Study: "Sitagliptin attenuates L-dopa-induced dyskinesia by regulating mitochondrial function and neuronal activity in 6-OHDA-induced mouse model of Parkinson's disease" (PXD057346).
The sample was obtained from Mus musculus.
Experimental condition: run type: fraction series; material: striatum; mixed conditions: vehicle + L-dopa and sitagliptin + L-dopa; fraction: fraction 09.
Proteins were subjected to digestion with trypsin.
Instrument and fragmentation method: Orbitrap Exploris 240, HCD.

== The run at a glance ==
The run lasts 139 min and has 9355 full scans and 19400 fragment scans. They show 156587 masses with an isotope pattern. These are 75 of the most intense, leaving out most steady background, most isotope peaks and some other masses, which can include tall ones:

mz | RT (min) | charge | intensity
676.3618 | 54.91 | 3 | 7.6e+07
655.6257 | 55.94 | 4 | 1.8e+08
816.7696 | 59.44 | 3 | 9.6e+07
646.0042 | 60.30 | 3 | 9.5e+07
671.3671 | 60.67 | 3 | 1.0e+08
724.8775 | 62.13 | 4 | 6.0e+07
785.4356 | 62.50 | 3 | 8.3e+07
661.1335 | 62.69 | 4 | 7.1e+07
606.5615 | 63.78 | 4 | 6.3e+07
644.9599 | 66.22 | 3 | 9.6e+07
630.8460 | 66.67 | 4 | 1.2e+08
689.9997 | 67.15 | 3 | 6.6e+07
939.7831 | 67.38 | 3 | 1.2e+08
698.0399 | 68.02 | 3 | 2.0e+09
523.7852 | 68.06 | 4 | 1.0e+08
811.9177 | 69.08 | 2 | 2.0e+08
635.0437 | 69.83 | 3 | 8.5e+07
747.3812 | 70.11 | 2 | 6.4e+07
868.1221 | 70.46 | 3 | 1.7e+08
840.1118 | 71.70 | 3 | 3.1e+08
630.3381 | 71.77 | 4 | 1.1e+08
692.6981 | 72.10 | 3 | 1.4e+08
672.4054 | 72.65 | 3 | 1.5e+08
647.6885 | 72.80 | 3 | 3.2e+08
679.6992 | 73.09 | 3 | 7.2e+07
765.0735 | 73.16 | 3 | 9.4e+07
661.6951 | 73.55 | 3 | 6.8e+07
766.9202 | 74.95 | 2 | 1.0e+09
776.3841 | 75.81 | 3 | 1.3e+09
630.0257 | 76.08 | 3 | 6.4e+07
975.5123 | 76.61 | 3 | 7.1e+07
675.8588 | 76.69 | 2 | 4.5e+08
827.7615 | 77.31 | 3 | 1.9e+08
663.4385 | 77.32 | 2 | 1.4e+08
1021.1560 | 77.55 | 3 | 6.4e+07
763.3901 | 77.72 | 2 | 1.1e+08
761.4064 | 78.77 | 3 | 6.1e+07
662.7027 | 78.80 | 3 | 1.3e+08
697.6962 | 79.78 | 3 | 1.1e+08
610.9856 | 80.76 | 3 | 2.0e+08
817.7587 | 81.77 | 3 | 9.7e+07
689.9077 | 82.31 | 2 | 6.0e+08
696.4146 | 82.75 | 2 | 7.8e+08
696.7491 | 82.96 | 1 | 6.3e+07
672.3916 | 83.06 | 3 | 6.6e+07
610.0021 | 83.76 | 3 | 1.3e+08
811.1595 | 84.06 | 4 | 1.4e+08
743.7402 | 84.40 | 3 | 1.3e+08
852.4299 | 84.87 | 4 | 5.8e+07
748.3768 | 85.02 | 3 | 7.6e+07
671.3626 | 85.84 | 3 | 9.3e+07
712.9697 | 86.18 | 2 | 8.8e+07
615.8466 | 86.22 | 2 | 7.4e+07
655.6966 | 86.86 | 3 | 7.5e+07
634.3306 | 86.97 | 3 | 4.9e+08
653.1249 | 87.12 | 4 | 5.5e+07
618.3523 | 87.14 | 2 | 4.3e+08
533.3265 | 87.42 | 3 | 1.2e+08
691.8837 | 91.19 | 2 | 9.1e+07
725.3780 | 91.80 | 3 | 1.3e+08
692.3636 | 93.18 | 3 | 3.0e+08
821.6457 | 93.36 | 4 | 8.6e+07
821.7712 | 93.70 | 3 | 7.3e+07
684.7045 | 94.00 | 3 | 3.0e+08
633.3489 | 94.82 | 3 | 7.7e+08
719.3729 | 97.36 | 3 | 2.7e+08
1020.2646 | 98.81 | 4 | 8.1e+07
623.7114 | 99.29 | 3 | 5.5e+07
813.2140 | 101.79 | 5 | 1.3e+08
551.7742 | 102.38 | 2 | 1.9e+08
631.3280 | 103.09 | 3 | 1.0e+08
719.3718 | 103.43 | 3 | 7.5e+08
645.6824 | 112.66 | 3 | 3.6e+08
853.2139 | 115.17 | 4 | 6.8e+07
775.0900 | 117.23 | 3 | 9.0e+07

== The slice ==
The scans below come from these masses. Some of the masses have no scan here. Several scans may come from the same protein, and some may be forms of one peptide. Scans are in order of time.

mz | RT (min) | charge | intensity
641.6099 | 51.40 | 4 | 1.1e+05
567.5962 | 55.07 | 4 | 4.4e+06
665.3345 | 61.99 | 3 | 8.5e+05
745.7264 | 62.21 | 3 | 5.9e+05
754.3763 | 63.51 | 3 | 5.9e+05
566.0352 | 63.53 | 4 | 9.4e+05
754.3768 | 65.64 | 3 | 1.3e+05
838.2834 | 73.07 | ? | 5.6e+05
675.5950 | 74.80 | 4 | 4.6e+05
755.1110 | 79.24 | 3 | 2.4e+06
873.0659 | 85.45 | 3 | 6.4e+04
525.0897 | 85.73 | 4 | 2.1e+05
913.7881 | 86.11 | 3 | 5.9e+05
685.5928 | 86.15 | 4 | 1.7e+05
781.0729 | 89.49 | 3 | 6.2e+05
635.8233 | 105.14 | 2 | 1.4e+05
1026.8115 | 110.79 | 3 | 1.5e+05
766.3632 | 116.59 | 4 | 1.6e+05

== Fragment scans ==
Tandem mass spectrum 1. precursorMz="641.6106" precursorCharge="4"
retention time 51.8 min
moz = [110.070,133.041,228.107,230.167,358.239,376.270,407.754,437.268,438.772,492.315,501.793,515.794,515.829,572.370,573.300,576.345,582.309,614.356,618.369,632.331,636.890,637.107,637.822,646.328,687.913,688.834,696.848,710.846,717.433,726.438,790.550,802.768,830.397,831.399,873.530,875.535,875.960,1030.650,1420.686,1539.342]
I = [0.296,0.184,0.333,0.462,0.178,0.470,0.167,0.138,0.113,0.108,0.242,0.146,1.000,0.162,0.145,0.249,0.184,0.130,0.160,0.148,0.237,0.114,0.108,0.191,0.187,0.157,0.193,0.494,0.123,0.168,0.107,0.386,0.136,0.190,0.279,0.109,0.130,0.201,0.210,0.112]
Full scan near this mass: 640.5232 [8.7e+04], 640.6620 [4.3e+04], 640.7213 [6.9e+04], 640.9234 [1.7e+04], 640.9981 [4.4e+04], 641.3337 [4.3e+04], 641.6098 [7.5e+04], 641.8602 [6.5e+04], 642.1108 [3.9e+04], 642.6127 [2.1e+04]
Top candidate: (tmt)-RPFLASEC(cam)TELPK(tmt)AEK(tmt)
Chance of being right: 0.90
From: Pre-mRNA-splicing factor ISY1 homolog (Isy1, Q69ZQ2)
What each peak is:
  133.041 imm(C(cam))
  230.167 tag ion
  376.270 y(1)
  407.754 b(5)^2+
  515.794 b(7)^2+
  515.829 y(5)^2+
  572.370 y(6)^2+
  576.345 y(3)
  636.890 y(7)^2+
  637.107 parent-H2O^4+
  646.328 b(9)^2+
  710.846 b(10)^2+
  726.438 b(4)-NH3
  1030.650 y(5)
  1420.686 b(10)

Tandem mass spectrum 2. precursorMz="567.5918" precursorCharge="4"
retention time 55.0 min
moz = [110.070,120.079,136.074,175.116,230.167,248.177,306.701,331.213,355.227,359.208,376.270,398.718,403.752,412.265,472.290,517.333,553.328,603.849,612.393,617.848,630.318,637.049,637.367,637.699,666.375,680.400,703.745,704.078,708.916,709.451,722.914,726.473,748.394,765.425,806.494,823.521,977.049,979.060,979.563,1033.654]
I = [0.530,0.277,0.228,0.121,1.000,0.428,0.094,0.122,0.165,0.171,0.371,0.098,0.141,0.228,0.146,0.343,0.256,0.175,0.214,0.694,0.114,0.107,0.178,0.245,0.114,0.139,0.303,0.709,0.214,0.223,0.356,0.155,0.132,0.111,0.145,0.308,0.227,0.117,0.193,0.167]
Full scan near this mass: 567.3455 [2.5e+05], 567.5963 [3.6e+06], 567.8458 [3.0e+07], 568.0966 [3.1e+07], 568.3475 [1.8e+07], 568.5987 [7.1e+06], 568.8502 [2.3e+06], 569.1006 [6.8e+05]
Top candidate: (tmt)-ELFEK(tmt)EPLPPPRK(tmt)
Chance of being right: 0.99
From: Pre-mRNA-splicing factor ISY1 homolog (Isy1, Q69ZQ2)
What each peak is:
  120.079 imm(F)
  230.167 tag ion
  306.701 y(3)-NH3^2+
  331.213 a(1)
  355.227 y(4)-NH3^2+
  359.208 b(1)
  376.270 y(1)
  403.752 y(5)-NH3^2+
  412.265 y(5)^2+
  472.290 b(2)
  517.333 y(7)^2+
  553.328 b(5)^2+
  612.393 y(3)-NH3
  617.848 b(6)^2+
  637.049 y(12)^3+
  666.375 b(7)^2+
  709.451 y(4)-NH3
  722.914 b(8)^2+
  726.473 y(4)
  748.394 b(4)
  806.494 y(5)-NH3
  823.521 y(5)
  1033.654 y(7)

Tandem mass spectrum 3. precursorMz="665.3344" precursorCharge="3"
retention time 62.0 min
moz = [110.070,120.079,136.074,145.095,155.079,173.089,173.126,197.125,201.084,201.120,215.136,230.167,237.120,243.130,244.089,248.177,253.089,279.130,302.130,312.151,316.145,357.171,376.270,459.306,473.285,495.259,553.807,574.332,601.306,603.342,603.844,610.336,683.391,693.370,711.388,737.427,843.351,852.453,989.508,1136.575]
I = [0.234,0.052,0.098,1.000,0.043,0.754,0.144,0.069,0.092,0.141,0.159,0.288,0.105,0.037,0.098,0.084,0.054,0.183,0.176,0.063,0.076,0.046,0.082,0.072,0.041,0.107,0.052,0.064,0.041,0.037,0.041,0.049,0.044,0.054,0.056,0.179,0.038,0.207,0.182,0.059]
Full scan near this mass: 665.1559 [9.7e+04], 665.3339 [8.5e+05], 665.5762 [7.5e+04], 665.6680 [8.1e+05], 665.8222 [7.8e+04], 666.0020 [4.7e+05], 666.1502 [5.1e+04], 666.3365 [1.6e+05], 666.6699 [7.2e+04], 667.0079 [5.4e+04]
Top candidate: (tmt)-QAYTNTPMVDNELLR
Chance of being right: 0.55
From: Zinc finger CCCH domain-containing protein 13 (Zc3h13, E9Q784), if the peptide is right
What each peak is:
  136.074 imm(Y)
  495.259 y(8)^2+
  693.370 b(4)
  989.508 y(8)
  1136.575 b(8)

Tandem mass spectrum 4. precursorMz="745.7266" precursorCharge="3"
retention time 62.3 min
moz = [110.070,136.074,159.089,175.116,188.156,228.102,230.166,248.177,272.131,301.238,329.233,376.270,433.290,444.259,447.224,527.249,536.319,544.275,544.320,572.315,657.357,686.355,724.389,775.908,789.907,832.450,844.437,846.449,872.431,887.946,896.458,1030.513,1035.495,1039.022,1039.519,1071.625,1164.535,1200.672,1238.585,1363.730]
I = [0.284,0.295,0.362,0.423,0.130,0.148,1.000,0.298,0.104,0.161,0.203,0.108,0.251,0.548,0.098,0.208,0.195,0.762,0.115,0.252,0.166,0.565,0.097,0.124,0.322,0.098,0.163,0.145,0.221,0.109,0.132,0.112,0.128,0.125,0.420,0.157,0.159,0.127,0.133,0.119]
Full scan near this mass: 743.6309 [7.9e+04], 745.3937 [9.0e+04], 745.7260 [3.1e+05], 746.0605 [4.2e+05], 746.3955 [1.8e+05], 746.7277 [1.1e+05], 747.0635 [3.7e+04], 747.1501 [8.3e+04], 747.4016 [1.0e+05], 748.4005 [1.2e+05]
Top candidate: (tmt)-VDQNWYEGK(tmt)IPGTNR
Chance of being right: 0.99
From: Sorbin and SH3 domain-containing protein 2 (Sorbs2, Q3UTJ2)
What each peak is:
  136.074 imm(Y)
  159.089 imm(W)
  175.116 y(1)
  230.166 tag ion
  272.131 y(2)-NH3
  301.238 a(1)
  329.233 b(1)
  444.259 b(2)
  447.224 y(4)
  527.249 y(5)-NH3
  536.319 y(8)^2+
  544.275 y(5)
  544.320 a(3)
  572.315 b(3)
  657.357 y(6)
  686.355 b(4)
  789.907 b(9)^2+
  844.437 a(5)
  846.449 b(10)^2+
  872.431 b(5)
  887.946 y(13)-NH3^2+
  896.458 y(13)^2+
  1035.495 b(6)
  1071.625 y(8)
  1164.535 b(7)
  1200.672 y(9)
  1363.730 y(10)

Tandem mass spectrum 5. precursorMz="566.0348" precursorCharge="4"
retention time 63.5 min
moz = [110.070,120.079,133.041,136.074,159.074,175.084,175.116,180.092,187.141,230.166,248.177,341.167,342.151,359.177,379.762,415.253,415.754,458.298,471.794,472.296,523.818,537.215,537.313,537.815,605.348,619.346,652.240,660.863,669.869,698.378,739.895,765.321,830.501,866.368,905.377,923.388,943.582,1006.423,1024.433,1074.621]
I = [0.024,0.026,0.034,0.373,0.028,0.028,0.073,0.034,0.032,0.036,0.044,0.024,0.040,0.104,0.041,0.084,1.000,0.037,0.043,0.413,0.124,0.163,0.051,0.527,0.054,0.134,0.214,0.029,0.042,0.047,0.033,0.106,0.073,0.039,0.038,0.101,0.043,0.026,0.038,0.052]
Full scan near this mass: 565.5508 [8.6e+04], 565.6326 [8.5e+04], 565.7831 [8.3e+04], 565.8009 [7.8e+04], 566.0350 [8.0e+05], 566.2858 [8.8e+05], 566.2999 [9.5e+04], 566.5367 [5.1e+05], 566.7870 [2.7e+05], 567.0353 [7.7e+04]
Top candidate: (tmt)-K(tmt)GADIMYTGTLDC(cam)W(ox)R
Chance of being right: 0.98
From: ADP/ATP translocase 1 (Slc25a4, P48962)
What each peak is:
  133.041 imm(C(cam))
  136.074 imm(Y)
  159.074 int TG
  175.116 y(1)
  230.166 tag ion
  359.177 y(2)-H2O
  415.754 b(4)^2+
  472.296 b(5)^2+
  537.215 y(3)
  537.815 b(6)^2+
  619.346 b(7)^2+
  652.240 y(4)
  660.863 b(8)-H2O^2+
  669.869 b(8)^2+
  698.378 b(9)^2+
  739.895 b(10)-H2O^2+
  765.321 y(5)
  830.501 b(4)
  866.368 y(6)
  905.377 y(7)-H2O
  923.388 y(7)
  943.582 b(5)
  1006.423 y(8)-H2O
  1024.433 y(8)
  1074.621 b(6)

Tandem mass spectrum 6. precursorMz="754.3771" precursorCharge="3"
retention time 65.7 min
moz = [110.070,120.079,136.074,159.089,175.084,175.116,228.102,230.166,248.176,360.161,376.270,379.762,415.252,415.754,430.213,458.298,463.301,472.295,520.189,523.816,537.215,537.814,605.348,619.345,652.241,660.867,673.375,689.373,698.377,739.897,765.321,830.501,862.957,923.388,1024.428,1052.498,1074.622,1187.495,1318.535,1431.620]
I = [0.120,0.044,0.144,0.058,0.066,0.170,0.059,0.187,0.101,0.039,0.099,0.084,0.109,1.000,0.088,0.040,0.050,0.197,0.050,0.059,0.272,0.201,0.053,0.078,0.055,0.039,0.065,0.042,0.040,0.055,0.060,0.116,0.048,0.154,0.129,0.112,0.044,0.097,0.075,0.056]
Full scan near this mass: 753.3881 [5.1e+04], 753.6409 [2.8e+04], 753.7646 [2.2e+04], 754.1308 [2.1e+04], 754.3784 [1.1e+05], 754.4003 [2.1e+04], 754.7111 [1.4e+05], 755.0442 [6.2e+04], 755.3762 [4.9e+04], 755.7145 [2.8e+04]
Same neutral mass as scan 5, at another charge, but 2 min later. Recurring here: that scan's b(7)^2+, b(9)^2+, y(1), y(3), y(4), y(5), y(7) and y(8).
Top candidate: (tmt)-K(tmt)GADIMYTGTLDC(cam)W(ox)R
Chance of being right: 0.99
From: ADP/ATP translocase 1 (Slc25a4, P48962)
What each peak is:
  136.074 imm(Y)
  159.089 imm(W)
  175.116 y(1)
  230.166 tag ion
  360.161 y(2)-NH3
  415.754 b(4)^2+
  472.295 b(5)^2+
  520.189 y(3)-NH3
  537.215 y(3)
  537.814 b(6)^2+
  619.345 b(7)^2+
  652.241 y(4)
  660.867 b(8)-H2O^2+
  689.373 b(9)-H2O^2+
  698.377 b(9)^2+
  739.897 b(10)-H2O^2+
  765.321 y(5)
  830.501 b(4)
  862.957 b(12)^2+
  923.388 y(7)
  1024.428 y(8)
  1074.622 b(6)
  1187.495 y(9)
  1318.535 y(10)
  1431.620 y(11)

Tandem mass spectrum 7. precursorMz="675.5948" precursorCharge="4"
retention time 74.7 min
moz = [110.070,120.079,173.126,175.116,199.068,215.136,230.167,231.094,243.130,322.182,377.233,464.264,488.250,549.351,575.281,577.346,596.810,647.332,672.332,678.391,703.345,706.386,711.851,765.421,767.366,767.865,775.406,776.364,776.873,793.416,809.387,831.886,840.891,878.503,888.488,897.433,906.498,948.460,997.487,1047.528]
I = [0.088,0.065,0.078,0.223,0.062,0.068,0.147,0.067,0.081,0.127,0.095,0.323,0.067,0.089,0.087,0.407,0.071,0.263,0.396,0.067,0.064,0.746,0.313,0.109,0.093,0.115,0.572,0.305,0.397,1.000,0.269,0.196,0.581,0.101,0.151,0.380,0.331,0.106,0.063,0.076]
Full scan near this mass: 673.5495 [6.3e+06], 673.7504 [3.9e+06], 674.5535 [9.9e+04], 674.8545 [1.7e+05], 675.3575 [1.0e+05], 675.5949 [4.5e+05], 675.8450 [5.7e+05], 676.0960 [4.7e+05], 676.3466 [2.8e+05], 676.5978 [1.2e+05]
Top candidate: (tmt)-FSIESLLEEETQVRHPSQGQR
Chance of being right: 0.99
From: Sorbin and SH3 domain-containing protein 2 (Sorbs2, Q3UTJ2)
What each peak is:
  110.070 imm(H)
  120.079 imm(F)
  175.116 y(1)
  215.136 int IE-CO
  230.167 tag ion
  231.094 int ET
  243.130 int IE
  377.233 b(1)
  464.264 b(2)
  488.250 y(4)
  549.351 a(3)
  575.281 y(5)
  577.346 b(3)
  596.810 y(10)^2+
  647.332 y(11)^2+
  672.332 y(6)
  678.391 a(4)
  703.345 y(12)-NH3^2+
  706.386 b(4)
  711.851 y(12)^2+
  765.421 a(5)
  767.366 y(13)-H2O^2+
  767.865 y(13)-NH3^2+
  775.406 b(5)-H2O
  793.416 b(5)
  809.387 y(7)
  831.886 y(14)-H2O^2+
  840.891 y(14)^2+
  878.503 a(6)
  888.488 b(6)-H2O
  897.433 y(15)^2+
  906.498 b(6)
  948.460 y(8)-NH3
  997.487 y(17)^2+
  1047.528 y(9)-NH3

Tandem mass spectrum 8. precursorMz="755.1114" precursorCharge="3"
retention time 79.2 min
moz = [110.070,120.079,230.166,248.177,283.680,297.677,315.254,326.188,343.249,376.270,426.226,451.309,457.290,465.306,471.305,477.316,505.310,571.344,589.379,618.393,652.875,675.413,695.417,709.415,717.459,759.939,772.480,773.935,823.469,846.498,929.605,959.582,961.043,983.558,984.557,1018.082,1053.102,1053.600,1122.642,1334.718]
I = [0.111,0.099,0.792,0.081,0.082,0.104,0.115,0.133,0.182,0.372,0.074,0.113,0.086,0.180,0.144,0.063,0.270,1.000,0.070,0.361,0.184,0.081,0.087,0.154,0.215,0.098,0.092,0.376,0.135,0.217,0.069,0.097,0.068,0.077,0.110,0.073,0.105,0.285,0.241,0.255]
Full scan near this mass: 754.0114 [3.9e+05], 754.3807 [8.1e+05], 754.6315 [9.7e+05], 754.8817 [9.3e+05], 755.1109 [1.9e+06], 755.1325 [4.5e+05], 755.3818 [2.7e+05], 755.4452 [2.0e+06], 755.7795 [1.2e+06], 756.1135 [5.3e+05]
Top candidate: (tmt)-LQTK(tmt)PDYLEVLEK(tmt)
Chance of being right: 0.99
From: SLIT and NTRK-like protein 3 (Slitrk3, Q810B9)
What each peak is:
  230.166 tag ion
  315.254 a(1)
  343.249 b(1)
  376.270 y(1)
  465.306 b(4)^2+
  471.305 b(2)
  505.310 y(2)
  571.344 b(6)^2+
  618.393 y(3)
  652.875 b(7)^2+
  709.415 b(8)^2+
  717.459 y(4)
  773.935 b(9)^2+
  823.469 b(10)^2+
  846.498 y(5)
  929.605 b(4)
  959.582 y(6)
  961.043 y(12)^2+
  1122.642 y(7)
  1334.718 y(9)

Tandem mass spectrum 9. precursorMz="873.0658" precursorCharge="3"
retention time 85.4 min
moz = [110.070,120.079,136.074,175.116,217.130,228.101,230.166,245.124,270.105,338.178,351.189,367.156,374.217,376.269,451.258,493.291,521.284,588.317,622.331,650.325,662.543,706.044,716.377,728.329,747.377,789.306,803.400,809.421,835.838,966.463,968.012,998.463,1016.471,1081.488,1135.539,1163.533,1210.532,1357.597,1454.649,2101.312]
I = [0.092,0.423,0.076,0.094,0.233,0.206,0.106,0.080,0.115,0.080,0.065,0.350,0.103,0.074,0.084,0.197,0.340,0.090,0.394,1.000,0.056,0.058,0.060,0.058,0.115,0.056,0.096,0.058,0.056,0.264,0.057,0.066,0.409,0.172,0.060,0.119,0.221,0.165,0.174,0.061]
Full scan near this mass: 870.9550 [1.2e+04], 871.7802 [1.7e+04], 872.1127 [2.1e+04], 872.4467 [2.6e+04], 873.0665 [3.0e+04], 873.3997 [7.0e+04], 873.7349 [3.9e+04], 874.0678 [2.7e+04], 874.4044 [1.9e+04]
Top candidate: (tmt)-SGFEPPGDFPFEDYSQHIYR
Chance of being right: 0.99
From: Formin-binding protein 1-like (Fnbp1l, Q8K012)
What each peak is:
  110.070 imm(H)
  120.079 imm(F)
  136.074 imm(Y)
  175.116 y(1)
  217.130 int FP-CO
  230.166 tag ion
  245.124 int FP
  270.105 int PGD
  338.178 y(2)
  367.156 int PPGD
  374.217 b(2)
  451.258 y(3)
  493.291 a(3)
  521.284 b(3)
  588.317 y(4)
  622.331 a(4)
  650.325 b(4)
  716.377 y(5)
  747.377 b(5)
  803.400 y(6)
  966.463 y(7)
  998.463 b(8)-H2O
  1016.471 b(8)
  1081.488 y(8)
  1135.539 a(9)
  1163.533 b(9)
  1210.532 y(9)
  1357.597 y(10)
  1454.649 y(11)

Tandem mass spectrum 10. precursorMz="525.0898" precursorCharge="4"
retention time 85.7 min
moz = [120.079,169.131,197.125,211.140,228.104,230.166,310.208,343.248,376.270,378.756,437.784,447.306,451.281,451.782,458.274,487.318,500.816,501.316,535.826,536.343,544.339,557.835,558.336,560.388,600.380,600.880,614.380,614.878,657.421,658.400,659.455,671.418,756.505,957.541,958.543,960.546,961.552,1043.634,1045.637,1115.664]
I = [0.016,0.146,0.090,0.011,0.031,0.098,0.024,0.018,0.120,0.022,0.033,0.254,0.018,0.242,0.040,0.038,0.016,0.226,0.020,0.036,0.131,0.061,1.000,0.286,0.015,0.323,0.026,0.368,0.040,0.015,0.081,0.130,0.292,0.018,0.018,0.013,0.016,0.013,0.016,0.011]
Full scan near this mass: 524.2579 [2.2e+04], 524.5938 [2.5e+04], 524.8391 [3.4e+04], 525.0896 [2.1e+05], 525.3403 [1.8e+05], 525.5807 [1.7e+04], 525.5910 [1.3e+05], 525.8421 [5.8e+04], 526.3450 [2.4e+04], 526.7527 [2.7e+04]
Top candidate: (tmt)-LDSK(tmt)VNIIPVIAK(tmt)
Chance of being right: 0.99
From: Septin-6 (Septin6, Q9R1T4)
What each peak is:
  169.131 int PV-CO
  197.125 int PV
  211.140 int IP
  230.166 tag ion
  310.208 int IPV
  343.248 b(1)
  376.270 y(1)
  378.756 y(5)^2+
  447.306 y(2)
  451.782 b(4)^2+
  458.274 b(2)
  501.316 b(5)^2+
  558.336 b(6)^2+
  560.388 y(3)
  614.878 b(7)^2+
  658.400 int SK(tmt)VN
  659.455 y(4)
  671.418 b(8)^2+
  756.505 y(5)
  1115.664 b(6)

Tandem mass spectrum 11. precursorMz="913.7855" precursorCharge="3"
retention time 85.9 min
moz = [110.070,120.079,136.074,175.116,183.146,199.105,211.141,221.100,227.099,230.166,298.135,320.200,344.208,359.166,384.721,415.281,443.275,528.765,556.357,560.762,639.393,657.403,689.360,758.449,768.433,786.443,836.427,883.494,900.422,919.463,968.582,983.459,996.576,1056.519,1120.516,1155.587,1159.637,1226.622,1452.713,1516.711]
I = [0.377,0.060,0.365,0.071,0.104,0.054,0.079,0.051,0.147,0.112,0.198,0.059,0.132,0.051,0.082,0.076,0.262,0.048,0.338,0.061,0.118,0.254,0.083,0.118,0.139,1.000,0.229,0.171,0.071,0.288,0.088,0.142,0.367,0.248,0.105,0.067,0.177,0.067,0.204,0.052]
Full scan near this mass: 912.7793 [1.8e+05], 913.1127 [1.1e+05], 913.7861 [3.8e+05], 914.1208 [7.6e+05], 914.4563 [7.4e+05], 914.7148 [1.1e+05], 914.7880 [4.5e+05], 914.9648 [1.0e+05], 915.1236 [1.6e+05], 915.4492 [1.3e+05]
Top candidate: (tmt)-NVITEPIYPEAVHM(ox)FAVNM(ox)FR
Chance of being right: 0.99
From: Serine/threonine-protein phosphatase 2A 56 kDa regulatory subunit gamma isoform (Ppp2r5c, Q60996)
What each peak is:
  110.070 imm(H)
  120.079 imm(F)
  136.074 imm(Y)
  175.116 y(1)
  183.146 int PI-CO
  199.105 int EP-CO
  211.141 int PI
  227.099 int EP
  230.166 tag ion
  298.135 int PEA
  344.208 b(1)
  415.281 a(2)
  443.275 b(2)
  556.357 b(3)
  639.393 b(4)-H2O
  657.403 b(4)
  689.360 y(6)-CH4SO
  758.449 a(5)
  768.433 b(5)-H2O
  786.443 b(5)
  836.427 y(7)-CH4SO
  883.494 b(6)
  900.422 y(7)
  968.582 a(7)
  983.459 y(8)-CH4SO
  996.576 b(7)
  1120.516 y(9)-CH4SO
  1159.637 b(8)
  1516.711 y(13)-CH4SO

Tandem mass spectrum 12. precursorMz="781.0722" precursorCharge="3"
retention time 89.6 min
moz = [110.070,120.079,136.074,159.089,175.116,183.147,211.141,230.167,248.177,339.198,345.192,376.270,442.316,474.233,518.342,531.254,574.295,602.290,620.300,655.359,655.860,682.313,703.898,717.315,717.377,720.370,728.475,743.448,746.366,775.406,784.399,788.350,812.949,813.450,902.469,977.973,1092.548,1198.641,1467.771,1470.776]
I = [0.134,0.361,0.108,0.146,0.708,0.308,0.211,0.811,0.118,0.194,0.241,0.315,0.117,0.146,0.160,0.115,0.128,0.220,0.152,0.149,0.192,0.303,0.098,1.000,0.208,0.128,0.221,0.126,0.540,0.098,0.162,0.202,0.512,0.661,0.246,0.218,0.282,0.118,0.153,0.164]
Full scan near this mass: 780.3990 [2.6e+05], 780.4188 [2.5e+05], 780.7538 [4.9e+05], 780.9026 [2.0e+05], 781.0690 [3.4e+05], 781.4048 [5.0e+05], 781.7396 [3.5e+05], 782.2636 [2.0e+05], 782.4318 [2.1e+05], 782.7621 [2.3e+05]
Top candidate: (tmt)-DEGAN(deam)AFFK(tmt)GAWSNVLR
Chance of being right: 0.99
From: ADP/ATP translocase 1 (Slc25a4, P48962)
What each peak is:
  120.079 imm(F)
  159.089 imm(W)
  175.116 y(1)
  230.167 tag ion
  345.192 b(1)
  474.233 b(2)
  531.254 b(3)
  574.295 a(4)
  602.290 b(4)
  703.898 y(10)^2+
  717.315 b(5)
  720.370 b(9)^2+
  784.399 b(11)^2+
  788.350 b(6)
  812.949 y(12)^2+
  813.450 y(12)^2+ M+1
  902.469 y(8)
  977.973 b(14)^2+

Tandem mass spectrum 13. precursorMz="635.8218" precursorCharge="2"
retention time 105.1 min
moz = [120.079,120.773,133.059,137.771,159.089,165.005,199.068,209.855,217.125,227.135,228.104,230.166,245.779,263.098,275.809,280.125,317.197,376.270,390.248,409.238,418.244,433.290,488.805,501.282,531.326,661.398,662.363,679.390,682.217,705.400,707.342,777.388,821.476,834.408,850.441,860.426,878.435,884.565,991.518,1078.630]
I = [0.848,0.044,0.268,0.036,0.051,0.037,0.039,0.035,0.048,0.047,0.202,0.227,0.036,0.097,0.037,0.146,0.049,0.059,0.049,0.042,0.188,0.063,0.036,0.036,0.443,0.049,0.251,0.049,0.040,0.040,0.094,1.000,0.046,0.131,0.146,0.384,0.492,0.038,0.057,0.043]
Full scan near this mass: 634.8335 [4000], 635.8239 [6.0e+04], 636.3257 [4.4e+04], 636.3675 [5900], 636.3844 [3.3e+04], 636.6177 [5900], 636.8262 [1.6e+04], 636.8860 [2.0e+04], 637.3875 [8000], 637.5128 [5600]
Top candidate: (tmt)-STLMDTLFN
Chance of being right: 0.99
From: Septin-6 (Septin6, Q9R1T4) (or a close relative)
What each peak is:
  120.079 imm(F)
  133.059 y(1)
  230.166 tag ion
  263.098 y(2)-NH3
  280.125 y(2)
  317.197 b(1)
  390.248 a(2)
  418.244 b(2)
  531.326 b(3)
  662.363 b(4)
  777.388 b(5)
  850.441 a(6)
  860.426 b(6)-H2O
  878.435 b(6)
  991.518 b(7)

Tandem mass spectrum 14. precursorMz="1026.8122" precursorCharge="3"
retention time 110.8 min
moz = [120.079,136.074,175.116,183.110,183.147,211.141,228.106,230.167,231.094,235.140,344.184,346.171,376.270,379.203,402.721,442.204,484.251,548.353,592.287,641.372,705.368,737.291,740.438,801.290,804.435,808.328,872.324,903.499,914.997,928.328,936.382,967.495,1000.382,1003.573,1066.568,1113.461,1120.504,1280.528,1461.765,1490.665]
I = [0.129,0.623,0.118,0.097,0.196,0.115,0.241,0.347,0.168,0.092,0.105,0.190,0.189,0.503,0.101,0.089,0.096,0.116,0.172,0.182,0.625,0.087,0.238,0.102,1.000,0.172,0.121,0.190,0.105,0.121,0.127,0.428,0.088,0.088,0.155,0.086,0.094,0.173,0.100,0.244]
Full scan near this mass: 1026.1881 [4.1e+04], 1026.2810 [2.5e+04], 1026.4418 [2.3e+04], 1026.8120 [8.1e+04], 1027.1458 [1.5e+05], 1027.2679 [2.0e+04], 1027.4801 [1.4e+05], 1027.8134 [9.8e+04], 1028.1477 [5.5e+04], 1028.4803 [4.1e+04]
Top candidate: (tmt)-AM(ox)GSIVYVTEIDPIC(cam)ALQAC(cam)M(ox)DGFR
Chance of being right: 0.90
From: Putative adenosylhomocysteinase 3 (Ahcyl2, Q68FL4)
What each peak is:
  120.079 imm(F)
  136.074 imm(Y)
  175.116 y(1)
  183.147 int PI-CO
  211.141 int PI
  230.167 tag ion
  231.094 int TE
  379.203 y(3)
  442.204 int PIC(cam)A
  592.287 b(4)
  641.372 b(5)-CH4SO
  705.368 b(5)
  737.291 y(6)-CH4SO
  740.438 b(6)-CH4SO
  801.290 y(6)
  804.435 b(6)
  808.328 y(7)-CH4SO
  872.324 y(7)
  903.499 b(7)-CH4SO
  936.382 y(8)-CH4SO
  967.495 b(7)
  1000.382 y(8)
  1066.568 b(8)
  1113.461 y(9)
  1120.504 y(10)-CH4SO
  1280.528 y(11)-CH4SO
  1490.665 y(13)-CH4SO

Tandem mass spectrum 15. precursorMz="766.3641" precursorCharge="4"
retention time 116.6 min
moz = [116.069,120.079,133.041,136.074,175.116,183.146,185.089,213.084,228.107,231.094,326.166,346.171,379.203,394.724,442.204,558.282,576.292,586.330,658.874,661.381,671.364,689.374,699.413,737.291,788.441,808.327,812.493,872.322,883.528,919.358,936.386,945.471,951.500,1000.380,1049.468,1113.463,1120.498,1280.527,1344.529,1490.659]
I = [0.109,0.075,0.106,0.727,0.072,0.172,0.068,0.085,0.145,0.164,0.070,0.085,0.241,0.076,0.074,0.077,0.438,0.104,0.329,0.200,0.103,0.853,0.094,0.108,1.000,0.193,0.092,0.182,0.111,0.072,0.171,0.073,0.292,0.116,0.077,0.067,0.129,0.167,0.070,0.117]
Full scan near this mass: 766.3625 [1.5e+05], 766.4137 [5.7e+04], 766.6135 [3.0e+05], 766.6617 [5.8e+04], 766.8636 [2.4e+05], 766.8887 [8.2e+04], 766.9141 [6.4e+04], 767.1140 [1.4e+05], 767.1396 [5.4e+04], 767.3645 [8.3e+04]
Relative to scan 14, the neutral mass is about 15.99 Da lighter. Recurring here: that scan's y(1), y(3), y(7), y(8) and y(9). Shifted by that mass: scan 14's b(4) to 576.292, b(5) to 689.374, b(6) to 788.441, b(7) to 951.500.
Top candidate: (tmt)-AMGSIVYVTEIDPIC(cam)ALQAC(cam)M(ox)DGFR
Chance of being right: 0.90
From: Putative adenosylhomocysteinase 3 (Ahcyl2, Q68FL4)
What each peak is:
  120.079 imm(F)
  133.041 imm(C(cam))
  136.074 imm(Y)
  175.116 y(1)
  185.089 int DP-CO
  213.084 int DP
  231.094 int TE
  326.166 int IDP
  379.203 y(3)
  442.204 int PIC(cam)A
  558.282 b(4)-H2O
  576.292 b(4)
  661.381 a(5)
  671.364 b(5)-H2O
  689.374 b(5)
  737.291 y(6)-CH4SO
  788.441 b(6)
  808.327 y(7)-CH4SO
  872.322 y(7)
  936.386 y(8)-CH4SO
  951.500 b(7)
  1000.380 y(8)
  1049.468 y(9)-CH4SO
  1113.463 y(9)
  1120.498 y(10)-CH4SO
  1280.527 y(11)-CH4SO
  1344.529 y(11)
  1490.659 y(13)-CH4SO

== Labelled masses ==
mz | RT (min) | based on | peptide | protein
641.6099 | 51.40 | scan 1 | (tmt)-RPFLASEC(cam)TELPK(tmt)AEK(tmt) | Isy1
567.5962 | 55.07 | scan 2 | (tmt)-ELFEK(tmt)EPLPPPRK(tmt) | Isy1
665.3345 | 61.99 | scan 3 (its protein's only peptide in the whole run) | (tmt)-QAYTNTPMVDNELLR (uncertain) | Zc3h13, if the peptide is right (rests on one peptide)
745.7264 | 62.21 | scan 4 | (tmt)-VDQNWYEGK(tmt)IPGTNR | Sorbs2
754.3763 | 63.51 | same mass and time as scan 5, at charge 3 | (tmt)-K(tmt)GADIMYTGTLDC(cam)W(ox)R | Slc25a4
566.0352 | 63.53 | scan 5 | (tmt)-K(tmt)GADIMYTGTLDC(cam)W(ox)R | Slc25a4
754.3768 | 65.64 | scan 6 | (tmt)-K(tmt)GADIMYTGTLDC(cam)W(ox)R | Slc25a4
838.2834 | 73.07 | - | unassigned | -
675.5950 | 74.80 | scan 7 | (tmt)-FSIESLLEEETQVRHPSQGQR | Sorbs2
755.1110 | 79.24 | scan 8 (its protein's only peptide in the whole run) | (tmt)-LQTK(tmt)PDYLEVLEK(tmt) | Slitrk3 (rests on one peptide)
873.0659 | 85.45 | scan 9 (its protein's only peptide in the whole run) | (tmt)-SGFEPPGDFPFEDYSQHIYR | Fnbp1l (rests on one peptide)
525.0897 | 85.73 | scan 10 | (tmt)-LDSK(tmt)VNIIPVIAK(tmt) | Septin6
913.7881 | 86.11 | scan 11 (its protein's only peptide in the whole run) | (tmt)-NVITEPIYPEAVHM(ox)FAVNM(ox)FR | Ppp2r5c (rests on one peptide)
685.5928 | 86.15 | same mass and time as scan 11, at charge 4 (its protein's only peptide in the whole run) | (tmt)-NVITEPIYPEAVHM(ox)FAVNM(ox)FR | Ppp2r5c (rests on one peptide)
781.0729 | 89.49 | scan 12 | (tmt)-DEGAN(deam)AFFK(tmt)GAWSNVLR | Slc25a4
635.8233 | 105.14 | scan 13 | (tmt)-STLMDTLFN | Septin6 (or a close relative)
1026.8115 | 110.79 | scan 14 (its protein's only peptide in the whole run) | (tmt)-AM(ox)GSIVYVTEIDPIC(cam)ALQAC(cam)M(ox)DGFR | Ahcyl2 (rests on one peptide)
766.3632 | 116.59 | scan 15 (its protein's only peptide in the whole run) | (tmt)-AMGSIVYVTEIDPIC(cam)ALQAC(cam)M(ox)DGFR | Ahcyl2 (rests on one peptide)

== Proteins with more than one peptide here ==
- Scans 1 and 2: 2 peptides of Pre-mRNA-splicing factor ISY1 homolog (Isy1, Q69ZQ2). These scans cover residues 29-44 and 134-146 of its 285 residues.
- Scans 4 and 7: 2 peptides of Sorbin and SH3 domain-containing protein 2 (Sorbs2, Q3UTJ2). These scans cover residues 629-649 and 1051-1065 of its 1180 residues.
- Scans 5, 6 and 12: 2 peptides of ADP/ATP translocase 1 (Slc25a4, P48962). These scans cover residues 245-259 and 264-280 of its 298 residues.
- Scans 10 and 13: 2 peptides of Septin-6 (Septin6, Q9R1T4). These scans cover residues 56-64 and 173-185 of its 434 residues. 1 of the peptides could also come from a close relative.